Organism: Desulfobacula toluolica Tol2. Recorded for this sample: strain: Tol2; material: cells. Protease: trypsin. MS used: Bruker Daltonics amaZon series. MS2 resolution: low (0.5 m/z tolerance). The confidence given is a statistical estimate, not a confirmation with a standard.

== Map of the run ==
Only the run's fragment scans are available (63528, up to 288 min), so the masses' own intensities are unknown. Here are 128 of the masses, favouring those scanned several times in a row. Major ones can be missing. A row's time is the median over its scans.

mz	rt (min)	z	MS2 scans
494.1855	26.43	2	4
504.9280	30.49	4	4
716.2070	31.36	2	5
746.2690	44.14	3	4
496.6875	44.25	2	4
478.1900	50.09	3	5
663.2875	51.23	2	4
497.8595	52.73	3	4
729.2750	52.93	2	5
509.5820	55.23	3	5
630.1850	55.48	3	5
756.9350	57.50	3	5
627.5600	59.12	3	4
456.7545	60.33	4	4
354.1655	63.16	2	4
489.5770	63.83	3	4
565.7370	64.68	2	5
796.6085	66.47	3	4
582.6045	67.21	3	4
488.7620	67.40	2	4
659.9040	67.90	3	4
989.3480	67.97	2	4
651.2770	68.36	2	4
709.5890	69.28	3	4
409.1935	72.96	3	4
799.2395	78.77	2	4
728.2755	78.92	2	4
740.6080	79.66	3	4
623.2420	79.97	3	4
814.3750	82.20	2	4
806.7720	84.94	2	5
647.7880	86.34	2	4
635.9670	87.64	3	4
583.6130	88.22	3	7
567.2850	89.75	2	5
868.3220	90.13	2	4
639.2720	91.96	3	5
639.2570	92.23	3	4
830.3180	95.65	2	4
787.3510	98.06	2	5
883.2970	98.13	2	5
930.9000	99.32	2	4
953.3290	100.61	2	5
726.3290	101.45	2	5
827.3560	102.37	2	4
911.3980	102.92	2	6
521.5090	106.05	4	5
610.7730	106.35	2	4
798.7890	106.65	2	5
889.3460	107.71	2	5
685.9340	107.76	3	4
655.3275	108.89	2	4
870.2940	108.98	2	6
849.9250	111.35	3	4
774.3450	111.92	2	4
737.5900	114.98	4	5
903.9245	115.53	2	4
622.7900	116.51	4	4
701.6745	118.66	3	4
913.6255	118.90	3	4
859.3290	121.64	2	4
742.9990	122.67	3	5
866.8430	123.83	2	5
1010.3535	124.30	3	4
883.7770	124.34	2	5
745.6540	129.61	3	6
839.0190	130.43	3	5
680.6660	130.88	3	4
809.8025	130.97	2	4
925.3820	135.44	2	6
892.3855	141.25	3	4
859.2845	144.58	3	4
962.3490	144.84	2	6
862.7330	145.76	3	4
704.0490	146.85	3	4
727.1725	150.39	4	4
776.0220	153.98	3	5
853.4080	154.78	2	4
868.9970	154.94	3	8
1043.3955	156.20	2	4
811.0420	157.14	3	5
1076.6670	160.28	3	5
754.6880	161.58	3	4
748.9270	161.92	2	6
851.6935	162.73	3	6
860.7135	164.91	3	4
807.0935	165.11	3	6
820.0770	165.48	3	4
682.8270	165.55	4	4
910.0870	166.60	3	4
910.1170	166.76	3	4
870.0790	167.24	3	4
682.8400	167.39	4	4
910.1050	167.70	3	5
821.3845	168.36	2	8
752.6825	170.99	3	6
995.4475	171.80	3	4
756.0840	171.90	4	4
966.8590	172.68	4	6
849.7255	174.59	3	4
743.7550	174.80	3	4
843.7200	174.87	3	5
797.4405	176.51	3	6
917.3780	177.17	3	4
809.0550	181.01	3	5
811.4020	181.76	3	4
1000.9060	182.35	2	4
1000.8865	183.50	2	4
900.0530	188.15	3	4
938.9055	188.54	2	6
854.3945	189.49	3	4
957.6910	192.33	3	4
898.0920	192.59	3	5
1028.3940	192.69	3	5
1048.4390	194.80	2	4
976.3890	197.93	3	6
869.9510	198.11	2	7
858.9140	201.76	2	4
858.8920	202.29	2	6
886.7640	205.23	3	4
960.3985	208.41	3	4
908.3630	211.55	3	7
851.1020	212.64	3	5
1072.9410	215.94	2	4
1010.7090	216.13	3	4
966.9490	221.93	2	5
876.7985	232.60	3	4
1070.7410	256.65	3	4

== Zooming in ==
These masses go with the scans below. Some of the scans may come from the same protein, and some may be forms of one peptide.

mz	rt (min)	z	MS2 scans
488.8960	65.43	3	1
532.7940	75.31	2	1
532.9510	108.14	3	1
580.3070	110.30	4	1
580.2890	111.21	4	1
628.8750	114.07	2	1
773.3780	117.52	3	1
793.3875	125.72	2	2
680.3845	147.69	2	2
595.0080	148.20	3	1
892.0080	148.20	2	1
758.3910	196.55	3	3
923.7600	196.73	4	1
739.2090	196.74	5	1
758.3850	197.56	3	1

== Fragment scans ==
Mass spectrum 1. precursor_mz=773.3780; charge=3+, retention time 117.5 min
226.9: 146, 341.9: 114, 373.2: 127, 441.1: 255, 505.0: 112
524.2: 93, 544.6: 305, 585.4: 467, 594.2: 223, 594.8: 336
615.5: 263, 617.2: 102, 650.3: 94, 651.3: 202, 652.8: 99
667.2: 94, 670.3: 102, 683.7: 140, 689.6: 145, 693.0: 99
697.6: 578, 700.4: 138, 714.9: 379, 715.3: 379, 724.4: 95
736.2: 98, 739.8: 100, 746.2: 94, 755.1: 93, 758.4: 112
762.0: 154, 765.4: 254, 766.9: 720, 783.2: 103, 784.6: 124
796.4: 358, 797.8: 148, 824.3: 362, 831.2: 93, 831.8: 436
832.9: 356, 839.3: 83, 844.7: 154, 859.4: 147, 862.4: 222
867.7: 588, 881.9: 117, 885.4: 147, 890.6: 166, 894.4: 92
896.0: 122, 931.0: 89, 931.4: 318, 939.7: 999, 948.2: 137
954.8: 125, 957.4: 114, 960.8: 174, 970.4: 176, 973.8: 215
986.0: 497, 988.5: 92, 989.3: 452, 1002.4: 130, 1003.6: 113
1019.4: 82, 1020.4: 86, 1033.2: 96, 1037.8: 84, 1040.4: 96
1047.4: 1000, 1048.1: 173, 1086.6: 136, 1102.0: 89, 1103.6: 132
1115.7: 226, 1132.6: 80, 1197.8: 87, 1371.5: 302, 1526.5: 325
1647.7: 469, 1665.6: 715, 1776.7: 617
What it could be:
- LLDVTNAYGAIVHGHGDPDVVR (0.99)
Protein: Pat: predicted phenylalanine aminotransferase (pat, K0NGE6)
Fragment annotation: [(226.9, "b2"), (341.9, "b3"), (373.2, "y3"), (441.1, "b4"), (524.2, "b5-H2O"), (544.6, "y10++"), (585.4, "y5"), (594.2, "y11++"), (651.3, "y12++"), (700.4, "y6"), (714.9, "y14++"), (796.4, "y15++"), (831.8, "y16++"), (867.7, "b17++"), (894.4, "y8"), (939.7, "y18++"), (973.8, "b19++"), (989.3, "y19++"), (1371.5, "y13"), (1776.7, "y17")]

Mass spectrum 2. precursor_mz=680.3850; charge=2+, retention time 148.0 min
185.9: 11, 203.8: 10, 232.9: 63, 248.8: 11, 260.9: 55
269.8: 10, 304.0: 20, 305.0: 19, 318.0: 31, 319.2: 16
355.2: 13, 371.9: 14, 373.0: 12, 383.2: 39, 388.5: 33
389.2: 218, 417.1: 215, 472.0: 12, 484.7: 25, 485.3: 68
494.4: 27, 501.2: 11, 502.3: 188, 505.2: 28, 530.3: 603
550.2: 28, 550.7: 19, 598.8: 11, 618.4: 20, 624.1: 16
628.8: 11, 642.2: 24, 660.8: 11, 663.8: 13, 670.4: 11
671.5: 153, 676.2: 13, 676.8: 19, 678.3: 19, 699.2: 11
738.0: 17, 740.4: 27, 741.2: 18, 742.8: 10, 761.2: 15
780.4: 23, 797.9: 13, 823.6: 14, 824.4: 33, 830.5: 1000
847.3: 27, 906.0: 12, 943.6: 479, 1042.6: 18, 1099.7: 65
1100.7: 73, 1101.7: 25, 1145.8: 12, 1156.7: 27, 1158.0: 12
What it could be:
- LFGVIPDLTTVGK (0.99)
Protein: Pat: predicted phenylalanine aminotransferase (pat, K0NGE6)
Fragment annotation: [(232.9, "a2"), (260.9, "b2"), (318.0, "b3"), (389.2, "a4"), (417.1, "b4"), (502.3, "a5"), (505.2, "y5"), (530.3, "b5"), (550.2, "y11++"), (618.4, "y6"), (671.5, "precursor-H2O++"), (830.5, "y8"), (943.6, "y9"), (1099.7, "y11"), (1156.7, "b11")]

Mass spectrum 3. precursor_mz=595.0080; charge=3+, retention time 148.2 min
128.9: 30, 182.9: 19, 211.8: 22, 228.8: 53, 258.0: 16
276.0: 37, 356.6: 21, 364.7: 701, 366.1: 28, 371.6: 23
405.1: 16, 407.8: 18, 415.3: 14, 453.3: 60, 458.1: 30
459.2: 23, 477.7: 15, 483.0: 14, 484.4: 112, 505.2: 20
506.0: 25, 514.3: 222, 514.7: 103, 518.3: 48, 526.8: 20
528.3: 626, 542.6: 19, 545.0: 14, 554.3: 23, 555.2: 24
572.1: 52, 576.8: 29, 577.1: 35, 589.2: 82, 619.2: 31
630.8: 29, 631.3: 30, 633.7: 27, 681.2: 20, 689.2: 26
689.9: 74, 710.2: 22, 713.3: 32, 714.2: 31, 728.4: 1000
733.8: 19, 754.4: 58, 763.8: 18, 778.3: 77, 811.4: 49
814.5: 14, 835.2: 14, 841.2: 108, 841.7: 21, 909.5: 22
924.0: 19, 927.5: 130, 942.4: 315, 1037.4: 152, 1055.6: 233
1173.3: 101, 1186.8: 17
What it could be:
- IDETLKELLPLIEEK (0.99)
Protein: Pat: predicted phenylalanine aminotransferase (pat, K0NGE6)
Fragment annotation: [(128.9, "y1-H2O"), (228.8, "b2"), (276.0, "y2"), (364.7, "y6++"), (518.3, "y4"), (528.3, "b9++"), (554.3, "b5-H2O"), (572.1, "b5"), (576.8, "b10++"), (589.2, "precursor-H2O+++"), (631.3, "y5"), (689.9, "b12++"), (710.2, "y6-H2O"), (713.3, "y12++"), (728.4, "y6"), (754.4, "b13++"), (811.4, "b7-H2O"), (841.2, "y7"), (942.4, "b8"), (1037.4, "b9-H2O"), (1055.6, "b9")]

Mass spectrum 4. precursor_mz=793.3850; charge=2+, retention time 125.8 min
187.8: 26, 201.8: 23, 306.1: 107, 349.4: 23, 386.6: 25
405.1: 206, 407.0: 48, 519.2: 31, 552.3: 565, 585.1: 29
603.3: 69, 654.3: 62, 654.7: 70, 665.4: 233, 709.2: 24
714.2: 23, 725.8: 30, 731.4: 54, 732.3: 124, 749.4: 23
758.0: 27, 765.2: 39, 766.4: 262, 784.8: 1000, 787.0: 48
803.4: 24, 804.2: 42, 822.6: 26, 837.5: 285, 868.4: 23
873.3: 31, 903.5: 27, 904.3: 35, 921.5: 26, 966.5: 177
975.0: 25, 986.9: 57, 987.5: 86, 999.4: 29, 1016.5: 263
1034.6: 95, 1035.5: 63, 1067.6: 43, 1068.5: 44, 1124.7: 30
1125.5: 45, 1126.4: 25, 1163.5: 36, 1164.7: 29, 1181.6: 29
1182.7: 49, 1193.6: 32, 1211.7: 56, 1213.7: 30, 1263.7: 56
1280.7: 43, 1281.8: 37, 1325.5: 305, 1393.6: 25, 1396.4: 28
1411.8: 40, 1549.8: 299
What it could be:
- FLNSGTEATLFVMR (0.99)
Protein: Pat: predicted phenylalanine aminotransferase (pat, K0NGE6)
Fragment annotation: [(306.1, "y2"), (405.1, "y3"), (519.2, "b5"), (552.3, "y4"), (603.3, "b6-NH3"), (665.4, "y5"), (731.4, "b7-H2O"), (732.3, "b7-NH3"), (766.4, "y6"), (784.8, "precursor-H2O++"), (803.4, "b8-NH3"), (837.5, "y7"), (903.5, "b9-H2O"), (904.3, "b9-NH3"), (921.5, "b9"), (966.5, "y8"), (1016.5, "b10-H2O"), (1034.6, "b10"), (1035.5, "b10 isotope"), (1067.6, "y9"), (1124.7, "y10"), (1163.5, "b11-H2O"), (1181.6, "b11"), (1193.6, "y11-H2O"), (1211.7, "y11"), (1263.7, "b12-NH3"), (1280.7, "b12"), (1281.8, "b12 isotope"), (1325.5, "y12"), (1393.6, "b13-H2O"), (1411.8, "b13")]

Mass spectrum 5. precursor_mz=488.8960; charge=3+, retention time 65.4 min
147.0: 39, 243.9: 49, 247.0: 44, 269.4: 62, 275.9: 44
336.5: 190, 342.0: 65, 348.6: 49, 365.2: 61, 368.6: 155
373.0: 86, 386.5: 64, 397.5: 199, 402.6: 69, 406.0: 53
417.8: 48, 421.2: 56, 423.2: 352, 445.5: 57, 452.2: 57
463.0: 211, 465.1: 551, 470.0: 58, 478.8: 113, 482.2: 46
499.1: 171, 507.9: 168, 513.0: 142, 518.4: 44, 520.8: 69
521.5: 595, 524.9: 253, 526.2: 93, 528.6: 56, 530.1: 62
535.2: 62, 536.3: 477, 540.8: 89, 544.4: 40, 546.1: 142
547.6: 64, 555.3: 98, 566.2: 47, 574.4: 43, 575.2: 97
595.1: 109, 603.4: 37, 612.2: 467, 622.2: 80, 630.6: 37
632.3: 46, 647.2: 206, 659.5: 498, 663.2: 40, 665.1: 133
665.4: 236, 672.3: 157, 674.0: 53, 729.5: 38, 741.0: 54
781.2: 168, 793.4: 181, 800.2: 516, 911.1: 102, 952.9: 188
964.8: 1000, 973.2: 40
What it could be:
- LHEYEGAEIFEK (0.99)
Protein: SucC2: succinyl-CoA ligase, beta subunit (sucC2, K0NQ58)
Fragment annotation: [(365.2, "b6++"), (368.6, "y6++"), (397.5, "y7++"), (423.2, "y3"), (465.1, "b8++"), (521.5, "b9++"), (536.3, "y4"), (595.1, "b10++"), (665.4, "y5"), (672.3, "b5"), (793.4, "y7"), (800.2, "b7")]

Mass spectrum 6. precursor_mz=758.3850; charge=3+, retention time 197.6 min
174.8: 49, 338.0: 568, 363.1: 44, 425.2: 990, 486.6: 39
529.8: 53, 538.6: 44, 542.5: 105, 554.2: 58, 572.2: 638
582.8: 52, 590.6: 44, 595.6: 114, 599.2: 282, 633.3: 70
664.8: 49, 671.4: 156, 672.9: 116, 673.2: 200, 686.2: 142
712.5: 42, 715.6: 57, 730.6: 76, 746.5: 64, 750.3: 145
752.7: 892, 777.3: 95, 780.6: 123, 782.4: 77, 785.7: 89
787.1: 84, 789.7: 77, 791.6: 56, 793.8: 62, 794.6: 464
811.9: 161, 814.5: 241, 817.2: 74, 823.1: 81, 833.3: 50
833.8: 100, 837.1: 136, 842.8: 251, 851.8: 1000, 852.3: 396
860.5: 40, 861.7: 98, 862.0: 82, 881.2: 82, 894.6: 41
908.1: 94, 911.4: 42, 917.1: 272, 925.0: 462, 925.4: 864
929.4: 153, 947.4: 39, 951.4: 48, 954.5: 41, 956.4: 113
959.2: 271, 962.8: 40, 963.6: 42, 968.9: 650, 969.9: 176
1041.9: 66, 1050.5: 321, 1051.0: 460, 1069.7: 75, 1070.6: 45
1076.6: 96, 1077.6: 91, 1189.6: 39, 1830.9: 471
What it could be:
- KVTSDNNVLLIFDEIFSYR (0.99)
Protein: Pat: predicted phenylalanine aminotransferase (pat, K0NGE6)
Fragment annotation: [(338.0, "y2"), (425.2, "y3"), (542.5, "b10++"), (554.2, "y4-H2O"), (572.2, "y4"), (595.6, "y9++"), (599.2, "b11++"), (673.2, "b12++"), (730.6, "b13++"), (752.7, "precursor-H2O+++"), (794.6, "b14++"), (851.8, "b15++"), (911.4, "y7-H2O"), (925.4, "b16++"), (929.4, "y7"), (954.5, "b9-NH3"), (968.9, "b17++"), (1050.5, "b18++"), (1076.6, "y8"), (1189.6, "y9"), (1830.9, "b16-H2O")]

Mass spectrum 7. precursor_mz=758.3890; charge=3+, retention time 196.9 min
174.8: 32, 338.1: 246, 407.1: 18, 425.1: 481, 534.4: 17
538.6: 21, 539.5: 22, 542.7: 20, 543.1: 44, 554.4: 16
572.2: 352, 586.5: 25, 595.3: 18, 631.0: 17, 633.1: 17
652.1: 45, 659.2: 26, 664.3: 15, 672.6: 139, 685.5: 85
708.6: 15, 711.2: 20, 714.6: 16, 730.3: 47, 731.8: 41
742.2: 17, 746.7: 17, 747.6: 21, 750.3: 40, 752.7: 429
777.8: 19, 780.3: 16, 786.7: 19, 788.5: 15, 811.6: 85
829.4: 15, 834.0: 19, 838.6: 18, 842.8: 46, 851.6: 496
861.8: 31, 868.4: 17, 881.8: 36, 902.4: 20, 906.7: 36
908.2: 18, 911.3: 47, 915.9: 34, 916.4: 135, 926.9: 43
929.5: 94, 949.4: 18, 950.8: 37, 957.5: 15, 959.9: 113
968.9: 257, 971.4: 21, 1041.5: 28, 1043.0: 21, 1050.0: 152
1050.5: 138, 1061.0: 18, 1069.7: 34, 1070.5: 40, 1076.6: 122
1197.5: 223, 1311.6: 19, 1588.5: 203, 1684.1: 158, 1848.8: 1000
Same precursor as scan 6. Recurring here: scan 6's b13++, b15++, b17++, y2, y3, y4 and y8.
What it could be:
- KVTSDNNVLLIFDEIFSYR (0.99)
Protein: Pat: predicted phenylalanine aminotransferase (pat, K0NGE6)
Fragment annotation: [(174.8, "y1"), (338.1, "y2"), (425.1, "y3"), (538.6, "y8++"), (543.1, "b10++"), (572.2, "y4"), (586.5, "y9-H2O++"), (652.1, "y10++"), (672.6, "b12++"), (685.5, "y5"), (730.3, "b13++"), (752.7, "precursor-H2O+++"), (851.6, "b15++"), (911.3, "y7-H2O"), (915.9, "b16-H2O++"), (929.5, "y7 or y15++"), (959.9, "b17-H2O++ or b17-NH3++"), (968.9, "b17++"), (971.4, "b9"), (1050.0, "b18++"), (1076.6, "y8"), (1197.5, "b11"), (1588.5, "b14"), (1848.8, "b16")]

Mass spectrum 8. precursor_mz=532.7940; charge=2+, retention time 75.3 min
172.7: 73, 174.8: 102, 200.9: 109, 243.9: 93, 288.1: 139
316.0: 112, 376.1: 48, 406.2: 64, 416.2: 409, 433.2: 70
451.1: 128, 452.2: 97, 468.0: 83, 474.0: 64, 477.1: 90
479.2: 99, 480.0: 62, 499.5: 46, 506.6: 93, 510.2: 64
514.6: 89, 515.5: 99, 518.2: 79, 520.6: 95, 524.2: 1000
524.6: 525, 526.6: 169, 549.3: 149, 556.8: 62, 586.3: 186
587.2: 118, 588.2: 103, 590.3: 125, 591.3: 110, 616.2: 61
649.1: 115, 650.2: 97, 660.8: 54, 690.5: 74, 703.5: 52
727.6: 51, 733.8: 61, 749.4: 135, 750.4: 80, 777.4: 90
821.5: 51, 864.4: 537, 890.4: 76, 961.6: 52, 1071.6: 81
What it could be:
- LSDYGIQLR (0.99)
Protein: Small ribosomal subunit protein uS4 (rpsD, K0NLJ6)
Fragment annotation: [(174.8, "y1"), (200.9, "b2"), (288.1, "y2 or a3"), (316.0, "b3"), (416.2, "y3"), (451.1, "a4"), (479.2, "b4"), (518.2, "b5-H2O"), (524.6, "precursor-NH3++"), (586.3, "y5"), (649.1, "b6"), (749.4, "y6"), (750.4, "y6 isotope"), (777.4, "b7"), (864.4, "y7"), (890.4, "b8")]

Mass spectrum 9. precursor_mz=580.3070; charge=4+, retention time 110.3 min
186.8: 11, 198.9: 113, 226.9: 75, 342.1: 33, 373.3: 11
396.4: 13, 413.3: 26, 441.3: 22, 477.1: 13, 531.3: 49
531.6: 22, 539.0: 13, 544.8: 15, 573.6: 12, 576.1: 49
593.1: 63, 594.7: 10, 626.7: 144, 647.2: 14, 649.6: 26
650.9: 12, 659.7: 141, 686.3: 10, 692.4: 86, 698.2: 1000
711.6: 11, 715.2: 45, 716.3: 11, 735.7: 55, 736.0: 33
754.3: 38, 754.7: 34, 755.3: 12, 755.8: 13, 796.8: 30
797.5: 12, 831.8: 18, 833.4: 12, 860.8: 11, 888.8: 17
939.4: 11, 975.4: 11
Same neutral mass as scan 1, in a different charge state, but 7 min earlier. Shared peaks include scan 1's b2, b3, b4 and y15++.
What it could be:
- LLDVTNAYGAIVHGHGDPDVVR (0.99)
Protein: Pat: predicted phenylalanine aminotransferase (pat, K0NGE6)
Fragment annotation: [(198.9, "a2"), (226.9, "b2"), (342.1, "b3"), (413.3, "a4"), (441.3, "b4"), (531.3, "y15+++"), (593.1, "y17+++"), (626.7, "y18+++"), (659.7, "y19+++"), (692.4, "y20-NH3+++ or y20-H2O+++"), (698.2, "y20+++"), (735.7, "y21+++"), (796.8, "y15++")]

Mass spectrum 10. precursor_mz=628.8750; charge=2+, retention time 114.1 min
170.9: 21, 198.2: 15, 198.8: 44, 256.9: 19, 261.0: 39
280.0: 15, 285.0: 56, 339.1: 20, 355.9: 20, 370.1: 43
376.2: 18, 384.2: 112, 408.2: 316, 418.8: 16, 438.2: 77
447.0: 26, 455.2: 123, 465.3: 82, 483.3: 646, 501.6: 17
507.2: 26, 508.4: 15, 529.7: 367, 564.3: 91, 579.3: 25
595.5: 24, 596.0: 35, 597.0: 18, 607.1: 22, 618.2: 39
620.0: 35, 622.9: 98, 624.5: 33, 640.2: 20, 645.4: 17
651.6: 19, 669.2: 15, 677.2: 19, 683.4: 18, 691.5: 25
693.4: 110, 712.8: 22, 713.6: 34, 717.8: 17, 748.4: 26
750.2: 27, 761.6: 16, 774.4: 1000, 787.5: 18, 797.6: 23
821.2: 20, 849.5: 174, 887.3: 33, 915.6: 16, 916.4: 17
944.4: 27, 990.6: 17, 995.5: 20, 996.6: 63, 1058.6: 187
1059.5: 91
What it could be:
- VVGGGLPIGVFGGK (0.99)
Protein: Pat: predicted phenylalanine aminotransferase (pat, K0NGE6)
Fragment annotation: [(261.0, "y3"), (370.1, "b5"), (408.2, "y4"), (455.2, "a6"), (465.3, "b6-H2O"), (483.3, "b6"), (507.2, "y5"), (529.7, "y12++"), (564.3, "y6"), (579.3, "y13++"), (620.0, "precursor-H2O++"), (693.4, "b8"), (774.4, "y8"), (849.5, "b10"), (944.4, "y10"), (996.6, "b11"), (1058.6, "y12"), (1059.5, "y12 isotope")]

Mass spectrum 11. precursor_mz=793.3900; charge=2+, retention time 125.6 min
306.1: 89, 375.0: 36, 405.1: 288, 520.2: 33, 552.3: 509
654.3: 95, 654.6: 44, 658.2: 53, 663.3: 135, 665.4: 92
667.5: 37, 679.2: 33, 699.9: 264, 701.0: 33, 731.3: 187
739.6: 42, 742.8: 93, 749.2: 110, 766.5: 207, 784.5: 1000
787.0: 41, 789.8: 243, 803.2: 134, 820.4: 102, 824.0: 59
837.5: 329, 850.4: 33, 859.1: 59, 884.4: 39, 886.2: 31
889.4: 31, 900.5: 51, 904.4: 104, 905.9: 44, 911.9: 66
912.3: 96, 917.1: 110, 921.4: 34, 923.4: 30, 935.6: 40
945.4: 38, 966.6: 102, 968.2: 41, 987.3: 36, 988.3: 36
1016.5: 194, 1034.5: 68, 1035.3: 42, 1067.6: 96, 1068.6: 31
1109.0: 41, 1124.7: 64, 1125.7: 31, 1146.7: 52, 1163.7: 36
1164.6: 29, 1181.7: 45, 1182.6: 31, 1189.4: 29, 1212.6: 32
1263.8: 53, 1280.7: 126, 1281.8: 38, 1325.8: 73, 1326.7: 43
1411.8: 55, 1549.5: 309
The same precursor as scan 4 and at about the same time. Shared peaks include that scan's y4, y5, y6, y7, y8, y9, y10 and y12.
What it could be:
- FLNSGTEATLFVMR (0.99)
Protein: Pat: predicted phenylalanine aminotransferase (pat, K0NGE6)
Fragment annotation: [(306.1, "y2"), (405.1, "y3"), (552.3, "y4"), (654.3, "y12-H2O++"), (663.3, "y12++"), (665.4, "y5"), (731.3, "b7-H2O"), (749.2, "b7"), (766.5, "y6"), (784.5, "precursor-H2O++"), (803.2, "b8-NH3"), (820.4, "b8"), (837.5, "y7"), (904.4, "b9-NH3"), (921.4, "b9"), (966.6, "y8"), (1016.5, "b10-H2O"), (1034.5, "b10"), (1035.3, "b10 isotope"), (1067.6, "y9"), (1068.6, "y9 isotope"), (1124.7, "y10"), (1125.7, "y10 isotope"), (1163.7, "b11-H2O"), (1181.7, "b11"), (1182.6, "b11 isotope"), (1263.8, "b12-NH3"), (1280.7, "b12"), (1281.8, "b12 isotope"), (1325.8, "y12"), (1326.7, "y12 isotope"), (1411.8, "b13")]

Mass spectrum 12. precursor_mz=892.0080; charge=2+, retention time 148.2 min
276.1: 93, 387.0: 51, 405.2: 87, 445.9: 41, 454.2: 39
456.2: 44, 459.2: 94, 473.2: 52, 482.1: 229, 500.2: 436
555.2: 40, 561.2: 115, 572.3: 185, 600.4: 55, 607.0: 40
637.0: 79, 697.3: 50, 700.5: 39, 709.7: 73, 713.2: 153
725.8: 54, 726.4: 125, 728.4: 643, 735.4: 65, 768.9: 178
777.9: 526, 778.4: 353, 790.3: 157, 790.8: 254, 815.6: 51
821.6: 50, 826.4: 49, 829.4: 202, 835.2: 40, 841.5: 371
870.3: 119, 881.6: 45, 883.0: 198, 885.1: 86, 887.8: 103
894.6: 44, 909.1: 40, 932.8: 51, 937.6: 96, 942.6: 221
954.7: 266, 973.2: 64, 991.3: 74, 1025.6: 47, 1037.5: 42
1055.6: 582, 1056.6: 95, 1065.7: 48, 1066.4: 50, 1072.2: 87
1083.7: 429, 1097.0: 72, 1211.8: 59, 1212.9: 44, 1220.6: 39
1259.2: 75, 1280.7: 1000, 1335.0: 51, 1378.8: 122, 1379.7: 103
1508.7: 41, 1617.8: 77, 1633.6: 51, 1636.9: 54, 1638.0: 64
The same neutral mass as scan 3, in a different charge state and at about the same time. The peaks in common include that scan's b5, b8, b9, y2, y6 and y7.
What it could be:
- IDETLKELLPLIEEK (0.99)
Protein: Pat: predicted phenylalanine aminotransferase (pat, K0NGE6)
Fragment annotation: [(276.1, "y2"), (405.2, "y3"), (459.2, "b4"), (500.2, "y4-H2O"), (572.3, "b5"), (700.5, "b6"), (728.4, "y6"), (777.9, "y13++"), (829.4, "b7"), (841.5, "y7"), (883.0, "precursor-H2O++"), (937.6, "y8-NH3"), (942.6, "b8"), (954.7, "y8"), (1055.6, "b9"), (1056.6, "b9 isotope"), (1065.7, "y9-H2O"), (1083.7, "y9"), (1211.8, "y10"), (1212.9, "y10 isotope"), (1378.8, "b12"), (1379.7, "b12 isotope"), (1636.9, "b14"), (1638.0, "b14 isotope")]

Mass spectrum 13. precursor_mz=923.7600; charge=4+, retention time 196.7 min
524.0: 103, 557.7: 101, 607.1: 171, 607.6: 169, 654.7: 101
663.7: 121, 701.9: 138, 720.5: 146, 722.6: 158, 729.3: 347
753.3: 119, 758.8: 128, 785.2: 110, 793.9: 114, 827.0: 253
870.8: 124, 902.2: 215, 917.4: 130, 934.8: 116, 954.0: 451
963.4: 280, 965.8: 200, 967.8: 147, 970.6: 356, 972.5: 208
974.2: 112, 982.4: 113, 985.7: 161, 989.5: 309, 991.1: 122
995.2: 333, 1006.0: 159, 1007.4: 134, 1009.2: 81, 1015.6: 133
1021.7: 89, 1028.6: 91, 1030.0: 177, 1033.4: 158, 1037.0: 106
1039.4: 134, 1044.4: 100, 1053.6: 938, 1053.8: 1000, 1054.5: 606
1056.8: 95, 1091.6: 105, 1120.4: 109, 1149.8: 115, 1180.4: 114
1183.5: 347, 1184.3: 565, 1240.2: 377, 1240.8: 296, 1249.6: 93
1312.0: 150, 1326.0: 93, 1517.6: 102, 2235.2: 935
What it could be:
- TVKENASELAAVIMEPFLGAGGVVLPKPGYLEHVR (0.90)
Protein: Pat: predicted phenylalanine aminotransferase (pat, K0NGE6)
Fragment annotation: [(557.7, "b11++"), (607.6, "b12++"), (729.3, "b14++"), (793.9, "b15++"), (970.6, "y8"), (972.5, "b9 or b18++"), (1015.6, "a10"), (1037.0, "b20++"), (1053.8, "y20++"), (1183.5, "y22++"), (1240.2, "y23++"), (1249.6, "b25++"), (2235.2, "y21")]

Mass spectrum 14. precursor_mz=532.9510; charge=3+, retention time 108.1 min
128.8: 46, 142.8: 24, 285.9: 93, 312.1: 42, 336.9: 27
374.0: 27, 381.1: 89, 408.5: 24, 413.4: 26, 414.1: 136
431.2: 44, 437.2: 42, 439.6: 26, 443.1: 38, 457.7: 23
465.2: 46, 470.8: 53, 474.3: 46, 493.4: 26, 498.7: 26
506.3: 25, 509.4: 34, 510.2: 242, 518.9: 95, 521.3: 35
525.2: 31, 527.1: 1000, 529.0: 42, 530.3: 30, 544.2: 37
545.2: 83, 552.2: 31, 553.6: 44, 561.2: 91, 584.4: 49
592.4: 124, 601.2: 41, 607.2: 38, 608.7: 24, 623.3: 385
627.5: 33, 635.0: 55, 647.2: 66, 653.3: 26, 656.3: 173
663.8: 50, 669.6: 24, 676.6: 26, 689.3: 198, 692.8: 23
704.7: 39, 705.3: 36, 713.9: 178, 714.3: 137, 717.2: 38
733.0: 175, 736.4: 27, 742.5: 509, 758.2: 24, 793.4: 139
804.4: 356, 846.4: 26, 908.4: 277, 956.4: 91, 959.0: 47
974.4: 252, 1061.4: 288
What it could be:
- LGDQFKN[Deamidated]GLLESFK (0.90)
Protein: Pat: predicted phenylalanine aminotransferase (pat, K0NGE6)
Fragment annotation: [(285.9, "b3"), (312.1, "y5++"), (381.1, "y3"), (414.1, "b4"), (431.2, "b8++"), (510.2, "y4"), (518.9, "y9++"), (527.1, "precursor-H2O+++"), (561.2, "b5"), (592.4, "y10++"), (623.3, "y5"), (656.3, "y11++"), (689.3, "b6"), (713.9, "y12++"), (736.4, "y6"), (742.5, "y13++"), (793.4, "y7"), (804.4, "b7"), (908.4, "y8"), (956.4, "b9-H2O"), (974.4, "b9")]

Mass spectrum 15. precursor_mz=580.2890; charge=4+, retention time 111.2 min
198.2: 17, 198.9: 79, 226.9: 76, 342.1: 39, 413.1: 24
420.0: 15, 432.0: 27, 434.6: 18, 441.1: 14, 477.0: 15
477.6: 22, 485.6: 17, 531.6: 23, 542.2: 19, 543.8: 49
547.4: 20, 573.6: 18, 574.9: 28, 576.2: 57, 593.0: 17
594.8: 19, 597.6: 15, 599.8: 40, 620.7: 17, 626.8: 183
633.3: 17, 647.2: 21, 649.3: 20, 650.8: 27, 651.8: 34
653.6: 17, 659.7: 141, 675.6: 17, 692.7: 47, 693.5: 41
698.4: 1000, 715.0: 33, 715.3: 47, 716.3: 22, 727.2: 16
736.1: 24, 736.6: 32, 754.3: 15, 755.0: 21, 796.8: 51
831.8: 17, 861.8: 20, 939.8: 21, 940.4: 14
Same neutral mass as scan 1, in a different charge state, but 6 min earlier. Shared peaks include that scan's b3, y12++, y14++ and y18++.
What it could be:
- LLDVTNAYGAIVHGHGDPDVVR (0.99)
Protein: Pat: predicted phenylalanine aminotransferase (pat, K0NGE6)
Fragment annotation: [(342.1, "b3"), (626.8, "y18+++"), (650.8, "y12++"), (659.7, "y19+++"), (698.4, "y20+++"), (715.0, "y14++"), (939.8, "y18++")]

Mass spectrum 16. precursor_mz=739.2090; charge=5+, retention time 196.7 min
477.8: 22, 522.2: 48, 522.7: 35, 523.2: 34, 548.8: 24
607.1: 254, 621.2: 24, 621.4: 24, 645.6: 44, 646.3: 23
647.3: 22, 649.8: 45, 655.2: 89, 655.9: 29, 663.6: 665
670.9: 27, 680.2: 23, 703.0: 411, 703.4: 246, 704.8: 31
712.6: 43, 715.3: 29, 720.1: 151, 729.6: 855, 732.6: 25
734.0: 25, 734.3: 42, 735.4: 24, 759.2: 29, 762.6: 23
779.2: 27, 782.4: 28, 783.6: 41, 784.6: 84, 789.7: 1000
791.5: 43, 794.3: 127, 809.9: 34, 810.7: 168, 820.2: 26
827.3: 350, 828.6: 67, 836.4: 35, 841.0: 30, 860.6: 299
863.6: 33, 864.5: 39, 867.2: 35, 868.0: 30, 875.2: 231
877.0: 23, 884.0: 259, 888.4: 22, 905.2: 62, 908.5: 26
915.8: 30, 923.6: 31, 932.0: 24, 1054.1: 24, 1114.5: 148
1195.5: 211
What it could be:
- TVKENASELAAVIMEPFLGAGGVVLPKPGYLEHVR (0.90)
Protein: Pat: predicted phenylalanine aminotransferase (pat, K0NGE6)
Fragment annotation: [(655.2, "y11++ or b13-H2O++"), (703.0, "y20+++"), (729.6, "b14++"), (789.7, "y22+++"), (794.3, "b15++"), (827.3, "y23+++"), (860.6, "y24+++"), (875.2, "y17++"), (884.0, "y25+++"), (1114.5, "b11"), (1195.5, "y10 or b12-H2O")]

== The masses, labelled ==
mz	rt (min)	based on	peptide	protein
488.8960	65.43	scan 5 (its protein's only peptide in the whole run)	LHEYEGAEIFEK	sucC2 (rests on one peptide)
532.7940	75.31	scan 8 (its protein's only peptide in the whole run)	LSDYGIQLR	rpsD (rests on one peptide)
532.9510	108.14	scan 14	LGDQFKN[Deamidated]GLLESFK	pat
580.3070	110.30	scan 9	LLDVTNAYGAIVHGHGDPDVVR	pat
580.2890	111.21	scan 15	LLDVTNAYGAIVHGHGDPDVVR	pat
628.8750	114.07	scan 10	VVGGGLPIGVFGGK	pat
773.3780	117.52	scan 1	LLDVTNAYGAIVHGHGDPDVVR	pat
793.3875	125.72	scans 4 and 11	FLNSGTEATLFVMR	pat
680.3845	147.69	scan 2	LFGVIPDLTTVGK	pat
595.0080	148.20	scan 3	IDETLKELLPLIEEK	pat
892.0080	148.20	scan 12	IDETLKELLPLIEEK	pat
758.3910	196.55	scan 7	KVTSDNNVLLIFDEIFSYR	pat
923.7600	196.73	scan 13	TVKENASELAAVIMEPFLGAGGVVLPKPGYLEHVR	pat
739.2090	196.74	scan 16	TVKENASELAAVIMEPFLGAGGVVLPKPGYLEHVR	pat
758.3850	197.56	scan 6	KVTSDNNVLLIFDEIFSYR	pat

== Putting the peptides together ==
- Scans 1, 2, 3, 4, 6, 7, 9, 10, 11, 12, 13, 14, 15 and 16: 8 peptides of Pat: predicted phenylalanine aminotransferase (pat, K0NGE6). These scans cover residues 66-87, 125-138, 198-251, 260-286, 336-349 and 425-439 of its 445 residues.